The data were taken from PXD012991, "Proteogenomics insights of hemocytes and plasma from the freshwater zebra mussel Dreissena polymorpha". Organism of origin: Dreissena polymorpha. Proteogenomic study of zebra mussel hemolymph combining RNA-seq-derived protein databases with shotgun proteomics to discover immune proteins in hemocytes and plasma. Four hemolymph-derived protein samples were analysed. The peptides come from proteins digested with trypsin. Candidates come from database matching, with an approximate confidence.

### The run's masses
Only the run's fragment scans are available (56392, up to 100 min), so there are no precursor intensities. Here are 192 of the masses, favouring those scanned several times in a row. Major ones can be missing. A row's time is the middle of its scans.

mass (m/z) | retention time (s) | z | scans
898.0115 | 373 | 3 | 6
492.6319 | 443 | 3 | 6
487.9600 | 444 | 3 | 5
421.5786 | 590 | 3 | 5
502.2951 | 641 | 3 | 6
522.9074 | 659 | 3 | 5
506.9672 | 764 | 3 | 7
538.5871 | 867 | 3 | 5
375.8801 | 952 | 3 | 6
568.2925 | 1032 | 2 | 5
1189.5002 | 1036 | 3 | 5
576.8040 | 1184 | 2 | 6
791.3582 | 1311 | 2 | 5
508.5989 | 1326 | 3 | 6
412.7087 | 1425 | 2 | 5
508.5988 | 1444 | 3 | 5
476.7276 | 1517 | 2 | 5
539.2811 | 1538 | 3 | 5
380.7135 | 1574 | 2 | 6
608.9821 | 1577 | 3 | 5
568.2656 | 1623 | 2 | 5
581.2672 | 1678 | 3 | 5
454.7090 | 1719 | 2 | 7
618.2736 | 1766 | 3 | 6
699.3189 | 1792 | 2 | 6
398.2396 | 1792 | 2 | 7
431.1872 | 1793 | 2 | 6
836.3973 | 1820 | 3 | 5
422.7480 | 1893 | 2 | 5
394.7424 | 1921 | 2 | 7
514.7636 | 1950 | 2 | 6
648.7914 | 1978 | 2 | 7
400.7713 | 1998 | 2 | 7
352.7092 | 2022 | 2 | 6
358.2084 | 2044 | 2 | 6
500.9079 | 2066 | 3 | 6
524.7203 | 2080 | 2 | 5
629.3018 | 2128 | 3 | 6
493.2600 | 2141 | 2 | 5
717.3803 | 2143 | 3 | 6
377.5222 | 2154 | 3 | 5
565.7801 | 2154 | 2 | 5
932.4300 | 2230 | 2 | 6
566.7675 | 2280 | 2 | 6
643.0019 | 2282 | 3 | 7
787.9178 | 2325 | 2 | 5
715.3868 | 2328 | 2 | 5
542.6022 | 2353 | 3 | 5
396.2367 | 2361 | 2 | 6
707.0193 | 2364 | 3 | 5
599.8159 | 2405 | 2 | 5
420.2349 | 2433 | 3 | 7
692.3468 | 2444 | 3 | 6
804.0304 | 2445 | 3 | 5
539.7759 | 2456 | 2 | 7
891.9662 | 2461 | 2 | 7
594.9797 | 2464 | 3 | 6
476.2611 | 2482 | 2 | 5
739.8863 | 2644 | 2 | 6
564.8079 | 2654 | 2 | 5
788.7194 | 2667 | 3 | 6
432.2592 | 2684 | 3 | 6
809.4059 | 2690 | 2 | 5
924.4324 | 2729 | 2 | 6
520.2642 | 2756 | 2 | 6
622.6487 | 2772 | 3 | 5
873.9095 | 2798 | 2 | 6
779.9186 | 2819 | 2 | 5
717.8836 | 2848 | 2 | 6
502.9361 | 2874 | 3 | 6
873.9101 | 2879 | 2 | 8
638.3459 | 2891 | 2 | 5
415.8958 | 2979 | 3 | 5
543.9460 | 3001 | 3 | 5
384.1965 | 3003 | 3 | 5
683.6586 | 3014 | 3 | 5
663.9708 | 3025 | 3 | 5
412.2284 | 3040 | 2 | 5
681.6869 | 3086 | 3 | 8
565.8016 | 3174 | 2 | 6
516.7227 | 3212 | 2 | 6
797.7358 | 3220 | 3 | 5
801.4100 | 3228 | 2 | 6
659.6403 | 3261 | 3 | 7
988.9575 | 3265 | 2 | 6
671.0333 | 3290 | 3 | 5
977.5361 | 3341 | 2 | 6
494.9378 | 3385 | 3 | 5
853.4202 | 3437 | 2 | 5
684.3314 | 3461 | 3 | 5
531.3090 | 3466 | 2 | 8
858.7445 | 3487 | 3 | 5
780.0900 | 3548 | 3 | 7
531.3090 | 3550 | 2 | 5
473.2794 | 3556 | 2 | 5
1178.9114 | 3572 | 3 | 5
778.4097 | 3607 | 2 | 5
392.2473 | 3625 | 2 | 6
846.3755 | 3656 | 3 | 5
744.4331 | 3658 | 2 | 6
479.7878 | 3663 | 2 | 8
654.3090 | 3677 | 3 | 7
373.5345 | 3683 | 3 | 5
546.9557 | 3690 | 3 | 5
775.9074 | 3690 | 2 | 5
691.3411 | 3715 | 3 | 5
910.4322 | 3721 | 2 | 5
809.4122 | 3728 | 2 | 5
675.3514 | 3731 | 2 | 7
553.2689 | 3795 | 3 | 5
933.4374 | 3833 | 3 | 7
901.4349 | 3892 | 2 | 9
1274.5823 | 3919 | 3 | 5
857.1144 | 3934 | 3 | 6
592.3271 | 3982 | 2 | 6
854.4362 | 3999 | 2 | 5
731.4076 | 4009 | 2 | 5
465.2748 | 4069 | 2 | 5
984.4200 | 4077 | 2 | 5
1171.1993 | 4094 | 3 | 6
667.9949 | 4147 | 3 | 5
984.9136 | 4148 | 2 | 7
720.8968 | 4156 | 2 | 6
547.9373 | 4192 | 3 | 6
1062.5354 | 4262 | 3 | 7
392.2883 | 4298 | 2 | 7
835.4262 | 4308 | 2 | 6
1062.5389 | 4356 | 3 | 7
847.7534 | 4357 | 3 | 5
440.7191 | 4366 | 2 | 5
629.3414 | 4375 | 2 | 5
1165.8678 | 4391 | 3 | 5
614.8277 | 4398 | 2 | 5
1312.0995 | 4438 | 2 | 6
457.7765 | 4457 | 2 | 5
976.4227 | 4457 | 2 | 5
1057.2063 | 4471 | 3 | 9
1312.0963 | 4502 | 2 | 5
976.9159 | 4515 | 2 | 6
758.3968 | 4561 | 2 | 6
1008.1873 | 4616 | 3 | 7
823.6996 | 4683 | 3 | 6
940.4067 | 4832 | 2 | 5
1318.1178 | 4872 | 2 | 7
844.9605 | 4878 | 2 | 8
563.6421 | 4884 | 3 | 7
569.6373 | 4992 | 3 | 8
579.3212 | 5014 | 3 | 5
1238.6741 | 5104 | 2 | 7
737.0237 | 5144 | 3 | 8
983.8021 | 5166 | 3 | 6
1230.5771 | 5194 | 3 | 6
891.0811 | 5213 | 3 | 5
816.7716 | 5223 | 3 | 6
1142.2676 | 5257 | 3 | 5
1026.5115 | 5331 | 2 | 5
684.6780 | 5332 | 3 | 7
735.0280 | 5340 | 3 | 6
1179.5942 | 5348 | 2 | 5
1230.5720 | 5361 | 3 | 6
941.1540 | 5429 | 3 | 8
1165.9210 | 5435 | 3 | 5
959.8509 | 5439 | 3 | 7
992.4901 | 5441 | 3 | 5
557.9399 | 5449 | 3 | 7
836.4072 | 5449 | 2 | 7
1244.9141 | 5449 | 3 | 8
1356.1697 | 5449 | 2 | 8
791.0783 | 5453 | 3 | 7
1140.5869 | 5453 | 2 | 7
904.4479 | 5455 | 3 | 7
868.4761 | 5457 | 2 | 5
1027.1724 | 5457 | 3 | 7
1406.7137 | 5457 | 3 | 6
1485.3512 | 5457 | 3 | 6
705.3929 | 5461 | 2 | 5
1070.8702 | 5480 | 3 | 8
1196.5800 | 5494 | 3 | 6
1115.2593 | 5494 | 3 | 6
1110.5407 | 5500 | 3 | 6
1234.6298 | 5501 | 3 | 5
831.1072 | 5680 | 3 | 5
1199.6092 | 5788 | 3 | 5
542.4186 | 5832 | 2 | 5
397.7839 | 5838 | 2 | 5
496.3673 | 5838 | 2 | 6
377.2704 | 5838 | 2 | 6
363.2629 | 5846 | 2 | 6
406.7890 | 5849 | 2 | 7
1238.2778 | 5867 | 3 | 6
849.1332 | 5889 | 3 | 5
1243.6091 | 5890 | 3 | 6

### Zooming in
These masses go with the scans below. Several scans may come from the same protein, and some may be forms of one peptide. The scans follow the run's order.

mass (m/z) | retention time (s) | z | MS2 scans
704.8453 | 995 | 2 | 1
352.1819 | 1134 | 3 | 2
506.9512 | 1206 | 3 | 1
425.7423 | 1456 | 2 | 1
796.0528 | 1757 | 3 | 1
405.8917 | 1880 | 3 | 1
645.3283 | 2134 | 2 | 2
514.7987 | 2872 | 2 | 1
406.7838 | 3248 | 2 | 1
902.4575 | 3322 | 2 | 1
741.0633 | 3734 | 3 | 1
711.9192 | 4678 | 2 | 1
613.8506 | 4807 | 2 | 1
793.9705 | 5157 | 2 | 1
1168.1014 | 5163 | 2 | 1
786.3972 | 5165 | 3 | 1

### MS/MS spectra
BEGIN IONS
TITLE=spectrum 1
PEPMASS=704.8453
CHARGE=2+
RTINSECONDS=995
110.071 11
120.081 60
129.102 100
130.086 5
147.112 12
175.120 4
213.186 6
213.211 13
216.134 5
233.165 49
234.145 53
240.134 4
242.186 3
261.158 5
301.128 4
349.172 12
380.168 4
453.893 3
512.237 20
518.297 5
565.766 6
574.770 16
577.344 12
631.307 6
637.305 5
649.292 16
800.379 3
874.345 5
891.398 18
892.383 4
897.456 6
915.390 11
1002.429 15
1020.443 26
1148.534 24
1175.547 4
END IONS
Best candidate: FLKENQHYDSK, 0.99
Protein: Clathrin heavy chain (DPMN_010657, A0A9D4N2J7)
What each peak is: {"y1-H2O": 129.102, "imm. F": 120.081, "y2": 234.145, "a2": 233.165, "y8": 1020.443, "y9": 1148.534, "y4": 512.237, "y7": 891.398, "y9++": 574.770, "y5": 649.292, "y8-H2O": 1002.429, "y3": 349.172, "y1": 147.112, "imm. H": 110.071, "y10++": 631.307, "y9-H2O++": 565.766, "b7": 897.456, "y2-H2O": 216.134, "b2": 261.158, "y1-NH3": 130.086, "b4": 518.297, "b9": 1175.547, "HY internal": 301.128, "NQH internal": 380.168, "LK internal": 242.186}

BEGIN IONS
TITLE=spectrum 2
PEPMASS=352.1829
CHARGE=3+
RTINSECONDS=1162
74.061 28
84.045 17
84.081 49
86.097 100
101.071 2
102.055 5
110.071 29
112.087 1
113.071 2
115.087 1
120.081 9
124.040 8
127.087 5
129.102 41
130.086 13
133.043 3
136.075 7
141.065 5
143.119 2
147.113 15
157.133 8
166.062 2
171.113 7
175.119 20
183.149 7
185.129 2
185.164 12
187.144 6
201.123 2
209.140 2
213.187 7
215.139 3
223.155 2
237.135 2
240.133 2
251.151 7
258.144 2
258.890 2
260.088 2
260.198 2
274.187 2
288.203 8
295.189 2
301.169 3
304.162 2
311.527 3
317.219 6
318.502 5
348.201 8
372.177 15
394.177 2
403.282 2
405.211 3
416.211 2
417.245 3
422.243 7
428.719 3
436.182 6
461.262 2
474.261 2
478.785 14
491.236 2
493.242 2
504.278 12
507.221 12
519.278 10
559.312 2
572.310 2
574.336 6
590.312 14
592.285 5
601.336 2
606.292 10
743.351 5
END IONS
Best candidate: TPLHVAC[Carbamidomethyl]EK, 0.99
Protein: Novel STAND NTPase 3 domain-containing protein (DPMN_129878, A0A9D4K0Y2)
What each peak is: {"imm. L/I": 86.097, "imm. K-NH3": 84.081, "y1-H2O": 129.102, "imm. H": 110.071, "y1++": 74.061, "imm. E-H2O": 84.045, "y1": 147.113, "y6++": 372.177, "y1-NH3": 130.086, "y4": 507.221, "y5": 606.292, "PLH internal": 348.201, "a2": 171.113, "y3": 436.182, "imm. E": 102.055, "y8+++": 318.502, "y6": 743.351, "imm. C(cam)": 133.043, "y7++": 428.719, "y2-H2O": 258.144, "b6-H2O": 601.336}

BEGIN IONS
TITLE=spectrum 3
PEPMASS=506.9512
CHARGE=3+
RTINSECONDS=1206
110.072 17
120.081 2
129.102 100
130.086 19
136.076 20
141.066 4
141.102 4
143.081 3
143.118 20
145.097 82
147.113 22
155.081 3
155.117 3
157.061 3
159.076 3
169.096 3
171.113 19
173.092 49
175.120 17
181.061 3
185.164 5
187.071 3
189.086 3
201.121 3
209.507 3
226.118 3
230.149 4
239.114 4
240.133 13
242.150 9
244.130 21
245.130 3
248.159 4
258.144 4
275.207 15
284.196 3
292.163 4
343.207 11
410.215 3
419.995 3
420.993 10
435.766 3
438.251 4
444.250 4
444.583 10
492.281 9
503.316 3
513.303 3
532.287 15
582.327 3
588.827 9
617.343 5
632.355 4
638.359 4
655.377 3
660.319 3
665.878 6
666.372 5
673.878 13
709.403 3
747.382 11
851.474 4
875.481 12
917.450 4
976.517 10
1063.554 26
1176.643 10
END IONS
Best candidate: TAAVISTKDEVEKK, 0.99
Protein: Poly [ADP-ribose] polymerase (DPMN_086853, A0A9D4KS60)
What each peak is: {"y1-H2O": 129.102, "a2": 145.097, "b2": 173.092, "y9": 1063.554, "y1": 147.113, "b3": 244.130, "AV-CO internal": 143.118, "y1-NH3": 130.086, "AV internal": 171.113, "y9++": 532.287, "y2": 275.207, "y12++": 673.878, "EK-H2O internal": 240.133, "y7": 875.481, "y6": 747.382, "y10": 1176.643, "y8": 976.517, "y10++": 588.827, "AAV internal": 242.150, "EK internal": 258.144, "b9++": 444.250, "y5": 632.355, "y11++": 638.359, "TK internal": 230.149, "y7++": 438.251, "y13++": 709.403, "b2-H2O": 155.081, "ST internal": 189.086, "y4": 503.316, "b3-H2O": 226.118, "IS internal": 201.121, "AA internal": 143.081, "AVI internal": 284.196}

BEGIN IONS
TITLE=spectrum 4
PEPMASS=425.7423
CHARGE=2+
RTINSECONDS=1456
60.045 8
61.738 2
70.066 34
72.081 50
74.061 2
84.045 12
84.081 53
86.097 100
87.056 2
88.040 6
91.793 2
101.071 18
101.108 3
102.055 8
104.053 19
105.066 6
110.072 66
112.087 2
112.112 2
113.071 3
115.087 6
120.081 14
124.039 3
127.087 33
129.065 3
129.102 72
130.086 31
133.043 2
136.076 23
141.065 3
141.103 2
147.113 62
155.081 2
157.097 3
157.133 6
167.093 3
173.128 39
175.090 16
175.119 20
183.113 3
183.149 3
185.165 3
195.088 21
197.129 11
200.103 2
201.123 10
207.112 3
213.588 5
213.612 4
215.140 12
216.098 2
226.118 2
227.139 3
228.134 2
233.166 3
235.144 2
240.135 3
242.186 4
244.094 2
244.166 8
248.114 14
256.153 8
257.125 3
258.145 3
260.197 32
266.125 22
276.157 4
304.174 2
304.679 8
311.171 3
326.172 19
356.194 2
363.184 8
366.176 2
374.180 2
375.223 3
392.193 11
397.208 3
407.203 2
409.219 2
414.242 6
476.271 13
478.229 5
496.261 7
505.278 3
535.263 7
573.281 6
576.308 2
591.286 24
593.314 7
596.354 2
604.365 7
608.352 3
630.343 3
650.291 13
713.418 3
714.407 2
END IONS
Best candidate: HGAPLDIK, 0.99
Protein: Novel STAND NTPase 3 domain-containing protein (DPMN_129878, A0A9D4K0Y2)
What each peak is: {"imm. L/I": 86.097, "y1-H2O": 129.102, "imm. H": 110.072, "y1": 147.113, "imm. K-NH3": 84.081, "imm. P": 70.066, "y2": 260.197, "y1-NH3": 130.086, "b6": 591.286, "b3": 266.125, "b2": 195.088, "PLD internal": 326.172, "b3-H2O": 248.114, "imm. D": 88.040, "b6-H2O": 573.281, "y2-H2O": 242.186, "y7": 713.418, "y3": 375.223, "a2": 167.093, "APLD internal": 397.208, "imm. K": 101.108, "GAP internal": 226.118}

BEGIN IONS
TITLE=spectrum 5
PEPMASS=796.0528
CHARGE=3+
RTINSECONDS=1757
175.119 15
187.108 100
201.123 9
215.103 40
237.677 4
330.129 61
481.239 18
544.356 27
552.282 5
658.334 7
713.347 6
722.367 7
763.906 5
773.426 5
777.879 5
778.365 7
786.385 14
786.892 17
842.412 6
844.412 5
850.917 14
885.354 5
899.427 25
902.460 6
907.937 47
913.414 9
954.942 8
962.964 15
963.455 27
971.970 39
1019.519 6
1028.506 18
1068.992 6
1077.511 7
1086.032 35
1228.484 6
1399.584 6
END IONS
Best candidate: none found

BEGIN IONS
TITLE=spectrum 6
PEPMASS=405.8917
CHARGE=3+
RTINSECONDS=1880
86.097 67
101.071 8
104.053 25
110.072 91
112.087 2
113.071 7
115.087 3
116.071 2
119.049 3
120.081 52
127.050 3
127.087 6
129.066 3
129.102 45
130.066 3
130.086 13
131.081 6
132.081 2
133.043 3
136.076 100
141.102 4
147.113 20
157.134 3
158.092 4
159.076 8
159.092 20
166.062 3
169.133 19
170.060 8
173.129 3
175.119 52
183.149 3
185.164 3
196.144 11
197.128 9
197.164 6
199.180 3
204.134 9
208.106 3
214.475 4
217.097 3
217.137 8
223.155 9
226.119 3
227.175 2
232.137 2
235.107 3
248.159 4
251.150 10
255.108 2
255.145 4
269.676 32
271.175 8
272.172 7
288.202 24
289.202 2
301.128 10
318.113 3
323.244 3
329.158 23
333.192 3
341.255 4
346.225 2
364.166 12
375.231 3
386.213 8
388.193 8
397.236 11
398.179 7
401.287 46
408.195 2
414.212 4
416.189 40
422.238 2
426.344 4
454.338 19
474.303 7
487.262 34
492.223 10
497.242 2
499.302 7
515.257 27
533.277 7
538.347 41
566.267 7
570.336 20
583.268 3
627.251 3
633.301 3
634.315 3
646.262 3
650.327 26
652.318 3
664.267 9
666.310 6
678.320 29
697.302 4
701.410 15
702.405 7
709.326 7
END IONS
Best candidate: RGDSVYHILR, 0.99
Protein: Novel STAND NTPase 3 domain-containing protein (DPMN_129878, A0A9D4K0Y2)
What each peak is: {"imm. Y": 136.076, "imm. H": 110.072, "imm. L/I": 86.097, "y1": 175.119, "y3": 401.287, "y4": 538.347, "b4": 416.189, "a5": 487.262, "y4++": 269.676, "b6": 678.320, "b5": 515.257, "a6": 650.327, "y2": 288.202, "b3": 329.158, "y5": 701.410, "HI internal": 251.150, "YH internal": 301.128, "HI-CO internal": 223.155, "y2-NH3": 271.175, "a4": 388.193, "b4-H2O": 398.179, "y1-NH3": 158.092, "YHI internal": 414.212, "IL-CO internal": 199.180, "IL internal": 227.175, "imm. R-NH3": 112.087, "b7++": 408.195, "b5-H2O": 497.242}

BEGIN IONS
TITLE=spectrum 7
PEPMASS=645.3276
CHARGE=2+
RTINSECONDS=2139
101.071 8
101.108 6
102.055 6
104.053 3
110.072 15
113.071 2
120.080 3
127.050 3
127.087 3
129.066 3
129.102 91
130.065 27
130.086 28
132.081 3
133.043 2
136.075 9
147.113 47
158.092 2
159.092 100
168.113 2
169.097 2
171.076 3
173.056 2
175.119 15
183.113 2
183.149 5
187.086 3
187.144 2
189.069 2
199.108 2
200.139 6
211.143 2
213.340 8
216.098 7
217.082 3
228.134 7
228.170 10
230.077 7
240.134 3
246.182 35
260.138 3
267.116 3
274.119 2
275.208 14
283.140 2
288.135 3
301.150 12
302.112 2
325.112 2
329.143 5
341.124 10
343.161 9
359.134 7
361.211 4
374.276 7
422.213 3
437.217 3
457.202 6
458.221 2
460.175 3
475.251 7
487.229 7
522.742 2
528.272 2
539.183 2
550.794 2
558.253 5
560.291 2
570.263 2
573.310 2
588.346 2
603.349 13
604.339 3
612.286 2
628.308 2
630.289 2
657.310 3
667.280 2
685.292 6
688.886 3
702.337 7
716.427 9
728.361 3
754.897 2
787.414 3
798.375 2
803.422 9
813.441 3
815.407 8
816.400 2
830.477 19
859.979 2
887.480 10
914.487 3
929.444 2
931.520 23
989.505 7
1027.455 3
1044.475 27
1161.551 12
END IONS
Best candidate: QVDTRTNNDVK, 0.99
Protein: Uncharacterized protein (DPMN_130093, A0A9D4JY28)
What each peak is: {"y1-H2O": 129.102, "y1": 147.113, "y2": 246.182, "y1-NH3": 130.086, "b9": 1044.475, "y2-H2O": 228.170, "b3": 343.161, "a1": 101.071, "b7": 815.407, "y4": 475.251, "b2": 228.134, "a2": 200.139, "imm. K": 101.108, "NDV internal": 329.143, "y3": 361.211, "b9-NH3": 1027.455, "b7-NH3": 798.375, "b9++": 522.742, "b8": 929.444, "y4-NH3": 458.221}

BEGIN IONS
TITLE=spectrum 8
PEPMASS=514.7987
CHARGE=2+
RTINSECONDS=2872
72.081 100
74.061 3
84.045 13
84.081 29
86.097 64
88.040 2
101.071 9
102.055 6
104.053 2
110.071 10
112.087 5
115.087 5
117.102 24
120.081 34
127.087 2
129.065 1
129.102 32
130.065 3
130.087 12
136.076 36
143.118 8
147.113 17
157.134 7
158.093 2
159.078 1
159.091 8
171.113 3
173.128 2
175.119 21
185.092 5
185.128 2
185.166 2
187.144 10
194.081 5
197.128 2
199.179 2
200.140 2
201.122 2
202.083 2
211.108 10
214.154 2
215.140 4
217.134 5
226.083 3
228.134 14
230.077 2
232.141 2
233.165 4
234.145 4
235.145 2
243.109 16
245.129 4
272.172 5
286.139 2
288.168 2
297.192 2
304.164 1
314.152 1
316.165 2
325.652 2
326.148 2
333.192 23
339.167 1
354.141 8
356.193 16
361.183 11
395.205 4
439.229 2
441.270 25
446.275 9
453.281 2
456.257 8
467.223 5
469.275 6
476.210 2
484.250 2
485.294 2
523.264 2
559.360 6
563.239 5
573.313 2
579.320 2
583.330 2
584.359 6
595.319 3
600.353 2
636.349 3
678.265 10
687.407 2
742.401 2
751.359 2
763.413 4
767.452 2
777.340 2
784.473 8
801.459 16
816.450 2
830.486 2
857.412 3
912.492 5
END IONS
Best candidate: VQNQLIWK, 0.99
Protein: Poly [ADP-ribose] polymerase (DPMN_086853, A0A9D4KS60)
What each peak is: {"imm. V": 72.081, "imm. L/I": 86.097, "y1-H2O": 129.102, "imm. K-NH3": 84.081, "y2": 333.192, "y1": 147.113, "y6": 801.459, "NQL internal": 356.193, "b2": 228.134, "imm. Q-NH3": 84.045, "y1-NH3": 130.087, "b2-NH3": 211.108, "y3": 446.275, "imm. Q": 101.071, "imm. W": 159.091, "NQLI internal": 469.275, "y4": 559.360, "y7-NH3": 912.492, "a2": 200.140, "y2-NH3": 316.165, "QNQL internal": 484.250}

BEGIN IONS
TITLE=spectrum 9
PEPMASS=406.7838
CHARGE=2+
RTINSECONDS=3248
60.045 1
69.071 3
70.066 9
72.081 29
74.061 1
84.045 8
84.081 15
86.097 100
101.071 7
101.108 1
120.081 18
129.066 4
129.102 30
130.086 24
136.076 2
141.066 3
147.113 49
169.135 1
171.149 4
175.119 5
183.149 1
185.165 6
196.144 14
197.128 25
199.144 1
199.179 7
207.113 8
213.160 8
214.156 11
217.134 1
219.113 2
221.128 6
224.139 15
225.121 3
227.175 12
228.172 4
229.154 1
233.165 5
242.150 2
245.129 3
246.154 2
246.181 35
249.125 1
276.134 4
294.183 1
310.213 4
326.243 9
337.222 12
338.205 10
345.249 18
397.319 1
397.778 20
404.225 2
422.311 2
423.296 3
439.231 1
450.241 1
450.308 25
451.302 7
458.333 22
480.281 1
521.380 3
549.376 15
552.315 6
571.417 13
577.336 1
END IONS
Best candidate: QLILVVK, 0.98
Protein: Clathrin heavy chain (DPMN_010657, A0A9D4N2J7)
What each peak is: {"imm. L/I": 86.097, "y1": 147.113, "y2": 246.181, "y1-H2O": 129.102, "imm. V": 72.081, "b4-H2O": 450.308, "y1-NH3": 130.086, "y4": 458.333, "precursor-H2O++": 397.778, "y3": 345.249, "b5-H2O": 549.376, "imm. K-NH3": 84.081, "b2-H2O": 224.139, "y5": 571.417, "b3-H2O": 337.222, "LI internal": 227.175, "a2": 214.156, "b3-NH3": 338.205, "ILV internal": 326.243, "imm. Q-NH3": 84.045, "LV internal": 213.160, "a1": 101.071, "LI-CO internal": 199.179, "LV-CO internal": 185.165, "VV-CO internal": 171.149, "y2-H2O": 228.172, "b2-NH3": 225.121, "b2": 242.150, "imm. K": 101.108, "VV internal": 199.144, "y2-NH3": 229.154}

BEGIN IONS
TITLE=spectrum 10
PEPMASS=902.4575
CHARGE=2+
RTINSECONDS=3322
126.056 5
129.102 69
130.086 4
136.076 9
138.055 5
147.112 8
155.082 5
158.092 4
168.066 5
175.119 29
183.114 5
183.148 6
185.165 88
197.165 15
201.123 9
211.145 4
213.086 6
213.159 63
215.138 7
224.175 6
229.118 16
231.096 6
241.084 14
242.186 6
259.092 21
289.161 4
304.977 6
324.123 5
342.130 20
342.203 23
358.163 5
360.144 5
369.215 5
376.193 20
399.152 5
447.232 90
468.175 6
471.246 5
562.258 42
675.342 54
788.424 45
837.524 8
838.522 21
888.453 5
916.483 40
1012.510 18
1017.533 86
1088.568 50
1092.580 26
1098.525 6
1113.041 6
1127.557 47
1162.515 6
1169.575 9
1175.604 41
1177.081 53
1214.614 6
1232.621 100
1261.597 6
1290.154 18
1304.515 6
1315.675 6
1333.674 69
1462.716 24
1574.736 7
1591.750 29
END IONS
Best candidate: LVEETGSATQILDASNR, 0.99
Protein: Poly [ADP-ribose] polymerase (DPMN_086853, A0A9D4KS60)
What each peak is: {"y12": 1232.621, "y4": 447.232, "a2": 185.165, "y9": 1017.533, "y13": 1333.674, "b2": 213.159, "y6": 675.342, "y10": 1088.568, "y7": 788.424, "y5": 562.258, "y11": 1175.604, "y8": 916.483, "y1": 175.119, "y15": 1591.750, "y14": 1462.716, "b3": 342.203, "EE internal": 259.092, "y3": 376.193, "VE internal": 229.118, "EE-H2O internal": 241.084, "VE-CO internal": 201.123, "y15-NH3": 1574.736, "ET-H2O internal": 213.086, "y13-H2O": 1315.675, "ET internal": 231.096, "y12-H2O": 1214.614, "b4": 471.246, "VEE internal": 358.163, "y1-NH3": 158.092, "y2": 289.161}

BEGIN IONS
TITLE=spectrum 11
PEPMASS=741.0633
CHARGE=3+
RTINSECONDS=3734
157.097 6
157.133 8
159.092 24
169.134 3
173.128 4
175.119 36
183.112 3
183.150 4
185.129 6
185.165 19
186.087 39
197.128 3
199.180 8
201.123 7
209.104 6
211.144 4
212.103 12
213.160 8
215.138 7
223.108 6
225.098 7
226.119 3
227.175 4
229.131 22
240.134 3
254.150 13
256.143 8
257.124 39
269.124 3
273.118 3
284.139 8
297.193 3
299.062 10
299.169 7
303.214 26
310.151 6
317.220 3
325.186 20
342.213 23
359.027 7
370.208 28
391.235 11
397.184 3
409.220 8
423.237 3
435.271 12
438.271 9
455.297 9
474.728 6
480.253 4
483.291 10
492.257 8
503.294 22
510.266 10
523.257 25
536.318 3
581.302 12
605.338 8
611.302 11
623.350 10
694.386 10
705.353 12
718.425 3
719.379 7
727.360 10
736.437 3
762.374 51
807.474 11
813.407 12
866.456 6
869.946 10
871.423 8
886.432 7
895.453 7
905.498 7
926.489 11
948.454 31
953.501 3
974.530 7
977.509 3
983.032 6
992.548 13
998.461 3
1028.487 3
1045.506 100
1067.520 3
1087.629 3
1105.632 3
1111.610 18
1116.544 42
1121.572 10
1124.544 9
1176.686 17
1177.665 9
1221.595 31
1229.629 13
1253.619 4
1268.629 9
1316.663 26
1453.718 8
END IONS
Best candidate: GGAALLITAHSIAPWGSDAEKR, 0.99
Protein: Poly [ADP-ribose] polymerase (DPMN_086853, A0A9D4KS60)
What each peak is: {"y9": 1045.506, "y7": 762.374, "y10": 1116.544, "b4": 257.124, "b3": 186.087, "y1": 175.119, "y8": 948.454, "b5": 370.208, "y2": 303.214, "y12": 1316.663, "y9++": 523.257, "imm. W": 159.092, "a5": 342.213, "y4": 503.294, "a4": 229.131, "y11": 1229.629, "b11": 992.548, "y15++": 813.407, "y6": 705.353, "y17++": 926.489, "y13++": 727.360, "b6": 483.291, "y16++": 869.946, "a6": 455.297, "y13": 1453.718, "PW internal": 284.139, "PW-CO internal": 256.143, "LL-CO internal": 199.180, "AL-CO internal": 157.133, "AHSI internal": 409.220, "SI internal": 201.123, "IT internal": 215.138, "HS internal": 225.098, "AL internal": 185.129, "y18++": 983.032, "AH internal": 209.104, "TAH internal": 310.151, "y8++": 474.728, "LL internal": 227.175, "SI-CO internal": 173.128, "TAHS internal": 397.184, "IT-H2O internal": 197.128, "b12": 1105.632, "b12-H2O": 1087.629, "ITAH internal": 423.237, "y9-NH3": 1028.487, "SI-H2O internal": 183.112}

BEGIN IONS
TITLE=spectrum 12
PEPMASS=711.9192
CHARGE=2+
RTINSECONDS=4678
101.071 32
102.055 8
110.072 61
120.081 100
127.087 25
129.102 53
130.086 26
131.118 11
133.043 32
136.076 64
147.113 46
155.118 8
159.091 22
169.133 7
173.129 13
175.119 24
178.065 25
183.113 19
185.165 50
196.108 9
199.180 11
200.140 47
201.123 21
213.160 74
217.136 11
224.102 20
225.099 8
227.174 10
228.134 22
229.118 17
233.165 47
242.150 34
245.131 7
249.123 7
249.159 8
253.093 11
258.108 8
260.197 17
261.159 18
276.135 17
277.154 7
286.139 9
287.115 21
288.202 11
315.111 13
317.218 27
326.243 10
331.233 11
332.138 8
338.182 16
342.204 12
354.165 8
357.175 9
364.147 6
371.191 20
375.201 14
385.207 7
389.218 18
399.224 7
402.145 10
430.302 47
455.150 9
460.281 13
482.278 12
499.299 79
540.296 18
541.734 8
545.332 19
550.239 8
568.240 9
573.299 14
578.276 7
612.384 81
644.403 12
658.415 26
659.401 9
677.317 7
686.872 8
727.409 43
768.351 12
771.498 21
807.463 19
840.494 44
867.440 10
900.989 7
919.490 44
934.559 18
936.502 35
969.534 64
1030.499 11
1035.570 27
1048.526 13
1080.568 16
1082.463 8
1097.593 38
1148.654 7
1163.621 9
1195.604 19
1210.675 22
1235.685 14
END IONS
Best candidate: VLLQELDIPNLR, 0.99
Protein: PCI domain-containing protein (DPMN_123545, A0A9D4GXN9)
What each peak is: {"y5": 612.384, "y4": 499.299, "b2": 213.160, "y8": 969.534, "a2": 185.165, "y7": 840.494, "y6": 727.409, "y9": 1097.593, "imm. Q": 101.071, "y1": 175.119, "y10": 1210.675, "LQE internal": 371.191, "y9-H2O++": 540.296, "y9-NH3": 1080.568, "y4-NH3": 482.278, "LDI internal": 342.204, "y2": 288.202, "b3": 326.243, "imm. E": 102.055}

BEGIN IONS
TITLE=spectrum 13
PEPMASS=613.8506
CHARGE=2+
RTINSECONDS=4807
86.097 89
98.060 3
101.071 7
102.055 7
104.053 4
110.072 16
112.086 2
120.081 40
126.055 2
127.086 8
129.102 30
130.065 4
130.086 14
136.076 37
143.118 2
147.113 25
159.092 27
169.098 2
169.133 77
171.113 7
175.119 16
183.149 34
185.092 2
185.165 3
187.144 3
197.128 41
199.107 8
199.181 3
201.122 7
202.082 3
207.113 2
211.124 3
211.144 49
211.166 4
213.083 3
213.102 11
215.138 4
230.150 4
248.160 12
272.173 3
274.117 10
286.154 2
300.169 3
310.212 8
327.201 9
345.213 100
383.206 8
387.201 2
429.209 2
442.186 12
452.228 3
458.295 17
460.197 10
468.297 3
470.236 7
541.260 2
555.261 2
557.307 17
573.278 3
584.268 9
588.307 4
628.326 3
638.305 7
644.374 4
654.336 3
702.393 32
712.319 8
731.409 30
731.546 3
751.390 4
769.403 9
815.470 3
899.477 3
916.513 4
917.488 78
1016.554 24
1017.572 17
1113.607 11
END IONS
Best candidate: LPVWSWLPTK, 0.99
Protein: Uncharacterized protein (DPMN_097143, A0A9D4LB70)
What each peak is: {"y3": 345.213, "imm. L/I": 86.097, "y7": 917.488, "PV-CO internal": 169.133, "b2": 211.144, "PV internal": 197.128, "a2": 183.149, "y1-H2O": 129.102, "y6": 731.409, "imm. W": 159.092, "y1": 147.113, "y8": 1016.554, "y9++": 557.307, "y4": 458.295, "y1-NH3": 130.086, "WSW-H2O internal": 442.186, "y2": 248.160, "y9": 1113.607, "WS internal": 274.117, "WSW internal": 460.197, "b6": 769.403, "y3-H2O": 327.201, "PVW internal": 383.206, "PT internal": 199.107, "b3": 310.212, "PT-CO internal": 171.113, "PVWS internal": 470.236, "y5": 644.374, "b6-H2O": 751.390, "y2-H2O": 230.150, "y7-H2O": 899.477, "WL-CO internal": 272.173, "WSWL internal": 573.278, "WL internal": 300.169, "VW internal": 286.154, "SWL internal": 387.201}

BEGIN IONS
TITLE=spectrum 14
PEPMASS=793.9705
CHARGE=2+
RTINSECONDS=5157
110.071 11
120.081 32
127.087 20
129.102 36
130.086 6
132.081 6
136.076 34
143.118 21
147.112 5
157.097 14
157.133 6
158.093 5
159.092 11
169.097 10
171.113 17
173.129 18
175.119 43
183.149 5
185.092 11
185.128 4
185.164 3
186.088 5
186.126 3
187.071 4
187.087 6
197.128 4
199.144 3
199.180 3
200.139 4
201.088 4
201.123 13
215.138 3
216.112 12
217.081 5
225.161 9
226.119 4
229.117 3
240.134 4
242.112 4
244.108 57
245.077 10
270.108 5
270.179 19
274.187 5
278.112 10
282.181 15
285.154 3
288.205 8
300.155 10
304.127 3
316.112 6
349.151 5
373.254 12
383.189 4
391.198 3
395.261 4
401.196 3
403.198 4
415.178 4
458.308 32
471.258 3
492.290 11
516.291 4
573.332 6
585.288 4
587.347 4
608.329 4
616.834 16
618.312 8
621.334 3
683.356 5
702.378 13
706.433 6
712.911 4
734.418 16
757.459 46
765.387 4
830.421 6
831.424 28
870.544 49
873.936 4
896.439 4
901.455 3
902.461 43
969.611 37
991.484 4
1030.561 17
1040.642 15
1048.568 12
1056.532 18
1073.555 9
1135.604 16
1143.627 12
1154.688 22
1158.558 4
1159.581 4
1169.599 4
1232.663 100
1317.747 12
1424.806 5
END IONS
Best candidate: GVIYNAVLGLVDVVR, 0.99
Protein: Poly [ADP-ribose] polymerase (DPMN_086853, A0A9D4KS60)
What each peak is: {"y8": 870.544, "y7": 757.459, "y1": 175.119, "y9": 969.611, "a2": 129.102, "imm. Y": 136.076, "y11": 1154.688, "b3": 270.179, "y10": 1040.642, "b2": 157.097, "y12": 1317.747, "y3": 373.254, "b6": 618.312, "YNA internal": 349.151, "y2": 274.187, "y1-NH3": 158.093, "y5": 587.347, "IYN internal": 391.198, "y4-NH3": 471.258, "NAV internal": 285.154}

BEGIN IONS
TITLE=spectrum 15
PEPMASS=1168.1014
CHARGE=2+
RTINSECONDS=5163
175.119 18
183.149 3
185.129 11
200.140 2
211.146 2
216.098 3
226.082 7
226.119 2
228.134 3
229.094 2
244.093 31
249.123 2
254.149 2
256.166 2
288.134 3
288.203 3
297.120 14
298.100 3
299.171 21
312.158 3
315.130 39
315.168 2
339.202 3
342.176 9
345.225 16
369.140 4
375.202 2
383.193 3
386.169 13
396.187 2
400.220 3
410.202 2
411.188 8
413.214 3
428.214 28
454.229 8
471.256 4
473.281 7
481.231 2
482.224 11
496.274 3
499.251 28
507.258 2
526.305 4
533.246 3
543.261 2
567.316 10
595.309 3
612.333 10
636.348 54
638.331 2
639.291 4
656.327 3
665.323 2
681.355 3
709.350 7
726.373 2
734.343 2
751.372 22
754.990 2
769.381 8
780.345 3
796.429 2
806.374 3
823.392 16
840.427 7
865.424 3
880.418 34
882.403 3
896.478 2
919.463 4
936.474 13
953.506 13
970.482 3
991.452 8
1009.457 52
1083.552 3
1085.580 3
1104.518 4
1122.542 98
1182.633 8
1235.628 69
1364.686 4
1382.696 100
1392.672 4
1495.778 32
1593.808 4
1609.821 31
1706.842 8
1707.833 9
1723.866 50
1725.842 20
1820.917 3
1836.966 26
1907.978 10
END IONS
Best candidate: AINEALNNLFILEEDYQGLR, 0.99
Protein: Clathrin heavy chain (DPMN_010657, A0A9D4N2J7)
What each peak is: {"y11": 1382.696, "y9": 1122.542, "y10": 1235.628, "y5": 636.348, "y8": 1009.457, "y14": 1723.866, "NEA internal": 315.130, "y7": 880.418, "y12": 1495.778, "NE internal": 244.093, "y13": 1609.821, "b5": 499.251, "b4": 428.214, "y6": 751.372, "b3": 299.171, "y1": 175.119, "y3": 345.225, "b8-NH3": 823.392, "NEA-H2O internal": 297.120, "b9": 953.506, "b9-NH3": 936.474, "b2": 185.129, "b5-NH3": 482.224, "y16": 1907.978, "b6": 612.333, "y14-NH3 M+1": 1707.833, "LNN internal": 342.176, "b4-NH3": 411.188, "y14-NH3": 1706.842, "y8-H2O": 991.452, "b8": 840.427, "b7-NH3": 709.350, "NE-H2O internal": 226.082, "y4": 473.281, "y11-H2O": 1364.686, "a5": 471.256, "NE-CO internal": 216.098, "IN internal": 228.134, "y2": 288.203, "a4": 400.220, "b10-NH3": 1083.552, "b6-NH3": 595.309, "ALNN internal": 413.214, "y6-NH3": 734.343, "b4-H2O": 410.202, "NLF internal": 375.202, "NN internal": 229.094, "IN-CO internal": 200.140, "b7": 726.373}

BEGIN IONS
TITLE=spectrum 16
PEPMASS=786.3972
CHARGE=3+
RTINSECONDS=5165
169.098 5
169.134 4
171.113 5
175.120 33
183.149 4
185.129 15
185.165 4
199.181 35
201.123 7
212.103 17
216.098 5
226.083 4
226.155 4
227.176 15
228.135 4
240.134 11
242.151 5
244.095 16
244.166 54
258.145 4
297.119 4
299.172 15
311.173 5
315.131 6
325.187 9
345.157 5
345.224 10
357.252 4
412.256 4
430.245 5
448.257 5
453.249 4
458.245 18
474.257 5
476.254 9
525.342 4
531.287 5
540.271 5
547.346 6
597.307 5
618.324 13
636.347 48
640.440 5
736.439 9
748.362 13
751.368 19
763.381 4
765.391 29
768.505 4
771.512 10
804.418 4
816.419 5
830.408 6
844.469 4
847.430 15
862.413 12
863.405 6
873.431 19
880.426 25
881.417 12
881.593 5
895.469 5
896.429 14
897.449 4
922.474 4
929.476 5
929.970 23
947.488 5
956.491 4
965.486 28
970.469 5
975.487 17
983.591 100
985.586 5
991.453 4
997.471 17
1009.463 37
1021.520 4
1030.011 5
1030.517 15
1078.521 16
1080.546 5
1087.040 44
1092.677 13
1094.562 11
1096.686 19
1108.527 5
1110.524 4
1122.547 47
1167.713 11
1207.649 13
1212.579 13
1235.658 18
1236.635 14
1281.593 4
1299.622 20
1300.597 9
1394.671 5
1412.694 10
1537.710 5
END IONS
Best candidate: no reliable match

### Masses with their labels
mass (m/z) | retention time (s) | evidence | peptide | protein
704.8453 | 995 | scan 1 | FLKENQHYDSK | Clathrin heavy chain (A0A9D4N2J7)
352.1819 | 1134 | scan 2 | TPLHVAC[Carbamidomethyl]EK | Novel STAND NTPase 3 domain-containing protein (A0A9D4K0Y2)
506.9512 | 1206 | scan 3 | TAAVISTKDEVEKK | Poly [ADP-ribose] polymerase (A0A9D4KS60)
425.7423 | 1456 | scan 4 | HGAPLDIK | Novel STAND NTPase 3 domain-containing protein (A0A9D4K0Y2)
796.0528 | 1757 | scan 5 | not assigned | -
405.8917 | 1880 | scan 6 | RGDSVYHILR | Novel STAND NTPase 3 domain-containing protein (A0A9D4K0Y2)
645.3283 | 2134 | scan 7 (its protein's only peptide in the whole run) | QVDTRTNNDVK | Uncharacterized protein (A0A9D4JY28) (rests on one peptide)
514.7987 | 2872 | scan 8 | VQNQLIWK | Poly [ADP-ribose] polymerase (A0A9D4KS60)
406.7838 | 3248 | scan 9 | QLILVVK | Clathrin heavy chain (A0A9D4N2J7)
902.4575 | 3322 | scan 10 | LVEETGSATQILDASNR | Poly [ADP-ribose] polymerase (A0A9D4KS60)
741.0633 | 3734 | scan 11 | GGAALLITAHSIAPWGSDAEKR | Poly [ADP-ribose] polymerase (A0A9D4KS60)
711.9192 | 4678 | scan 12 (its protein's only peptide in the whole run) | VLLQELDIPNLR | PCI domain-containing protein (A0A9D4GXN9) (rests on one peptide)
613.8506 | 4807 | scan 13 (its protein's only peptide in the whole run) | LPVWSWLPTK | Uncharacterized protein (A0A9D4LB70) (rests on one peptide)
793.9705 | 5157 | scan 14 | GVIYNAVLGLVDVVR | Poly [ADP-ribose] polymerase (A0A9D4KS60)
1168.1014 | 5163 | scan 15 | AINEALNNLFILEEDYQGLR | Clathrin heavy chain (A0A9D4N2J7)
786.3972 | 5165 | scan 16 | not assigned | -

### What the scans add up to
- Scans 1, 9 and 15: 3 peptides of Clathrin heavy chain (DPMN_010657, A0A9D4N2J7). These scans cover residues 133-139, 195-205 and 764-783 of its 974 residues.
- Scans 2, 4 and 6: 3 peptides of Novel STAND NTPase 3 domain-containing protein (DPMN_129878, A0A9D4K0Y2). These scans cover residues 612-619, 798-806 and 829-838 of its 972 residues.
- Scans 3, 8, 10, 11 and 14: 5 peptides of Poly [ADP-ribose] polymerase (DPMN_086853, A0A9D4KS60). These scans cover residues 237-244, 420-433, 459-480, 540-554 and 710-726 of its 1001 residues.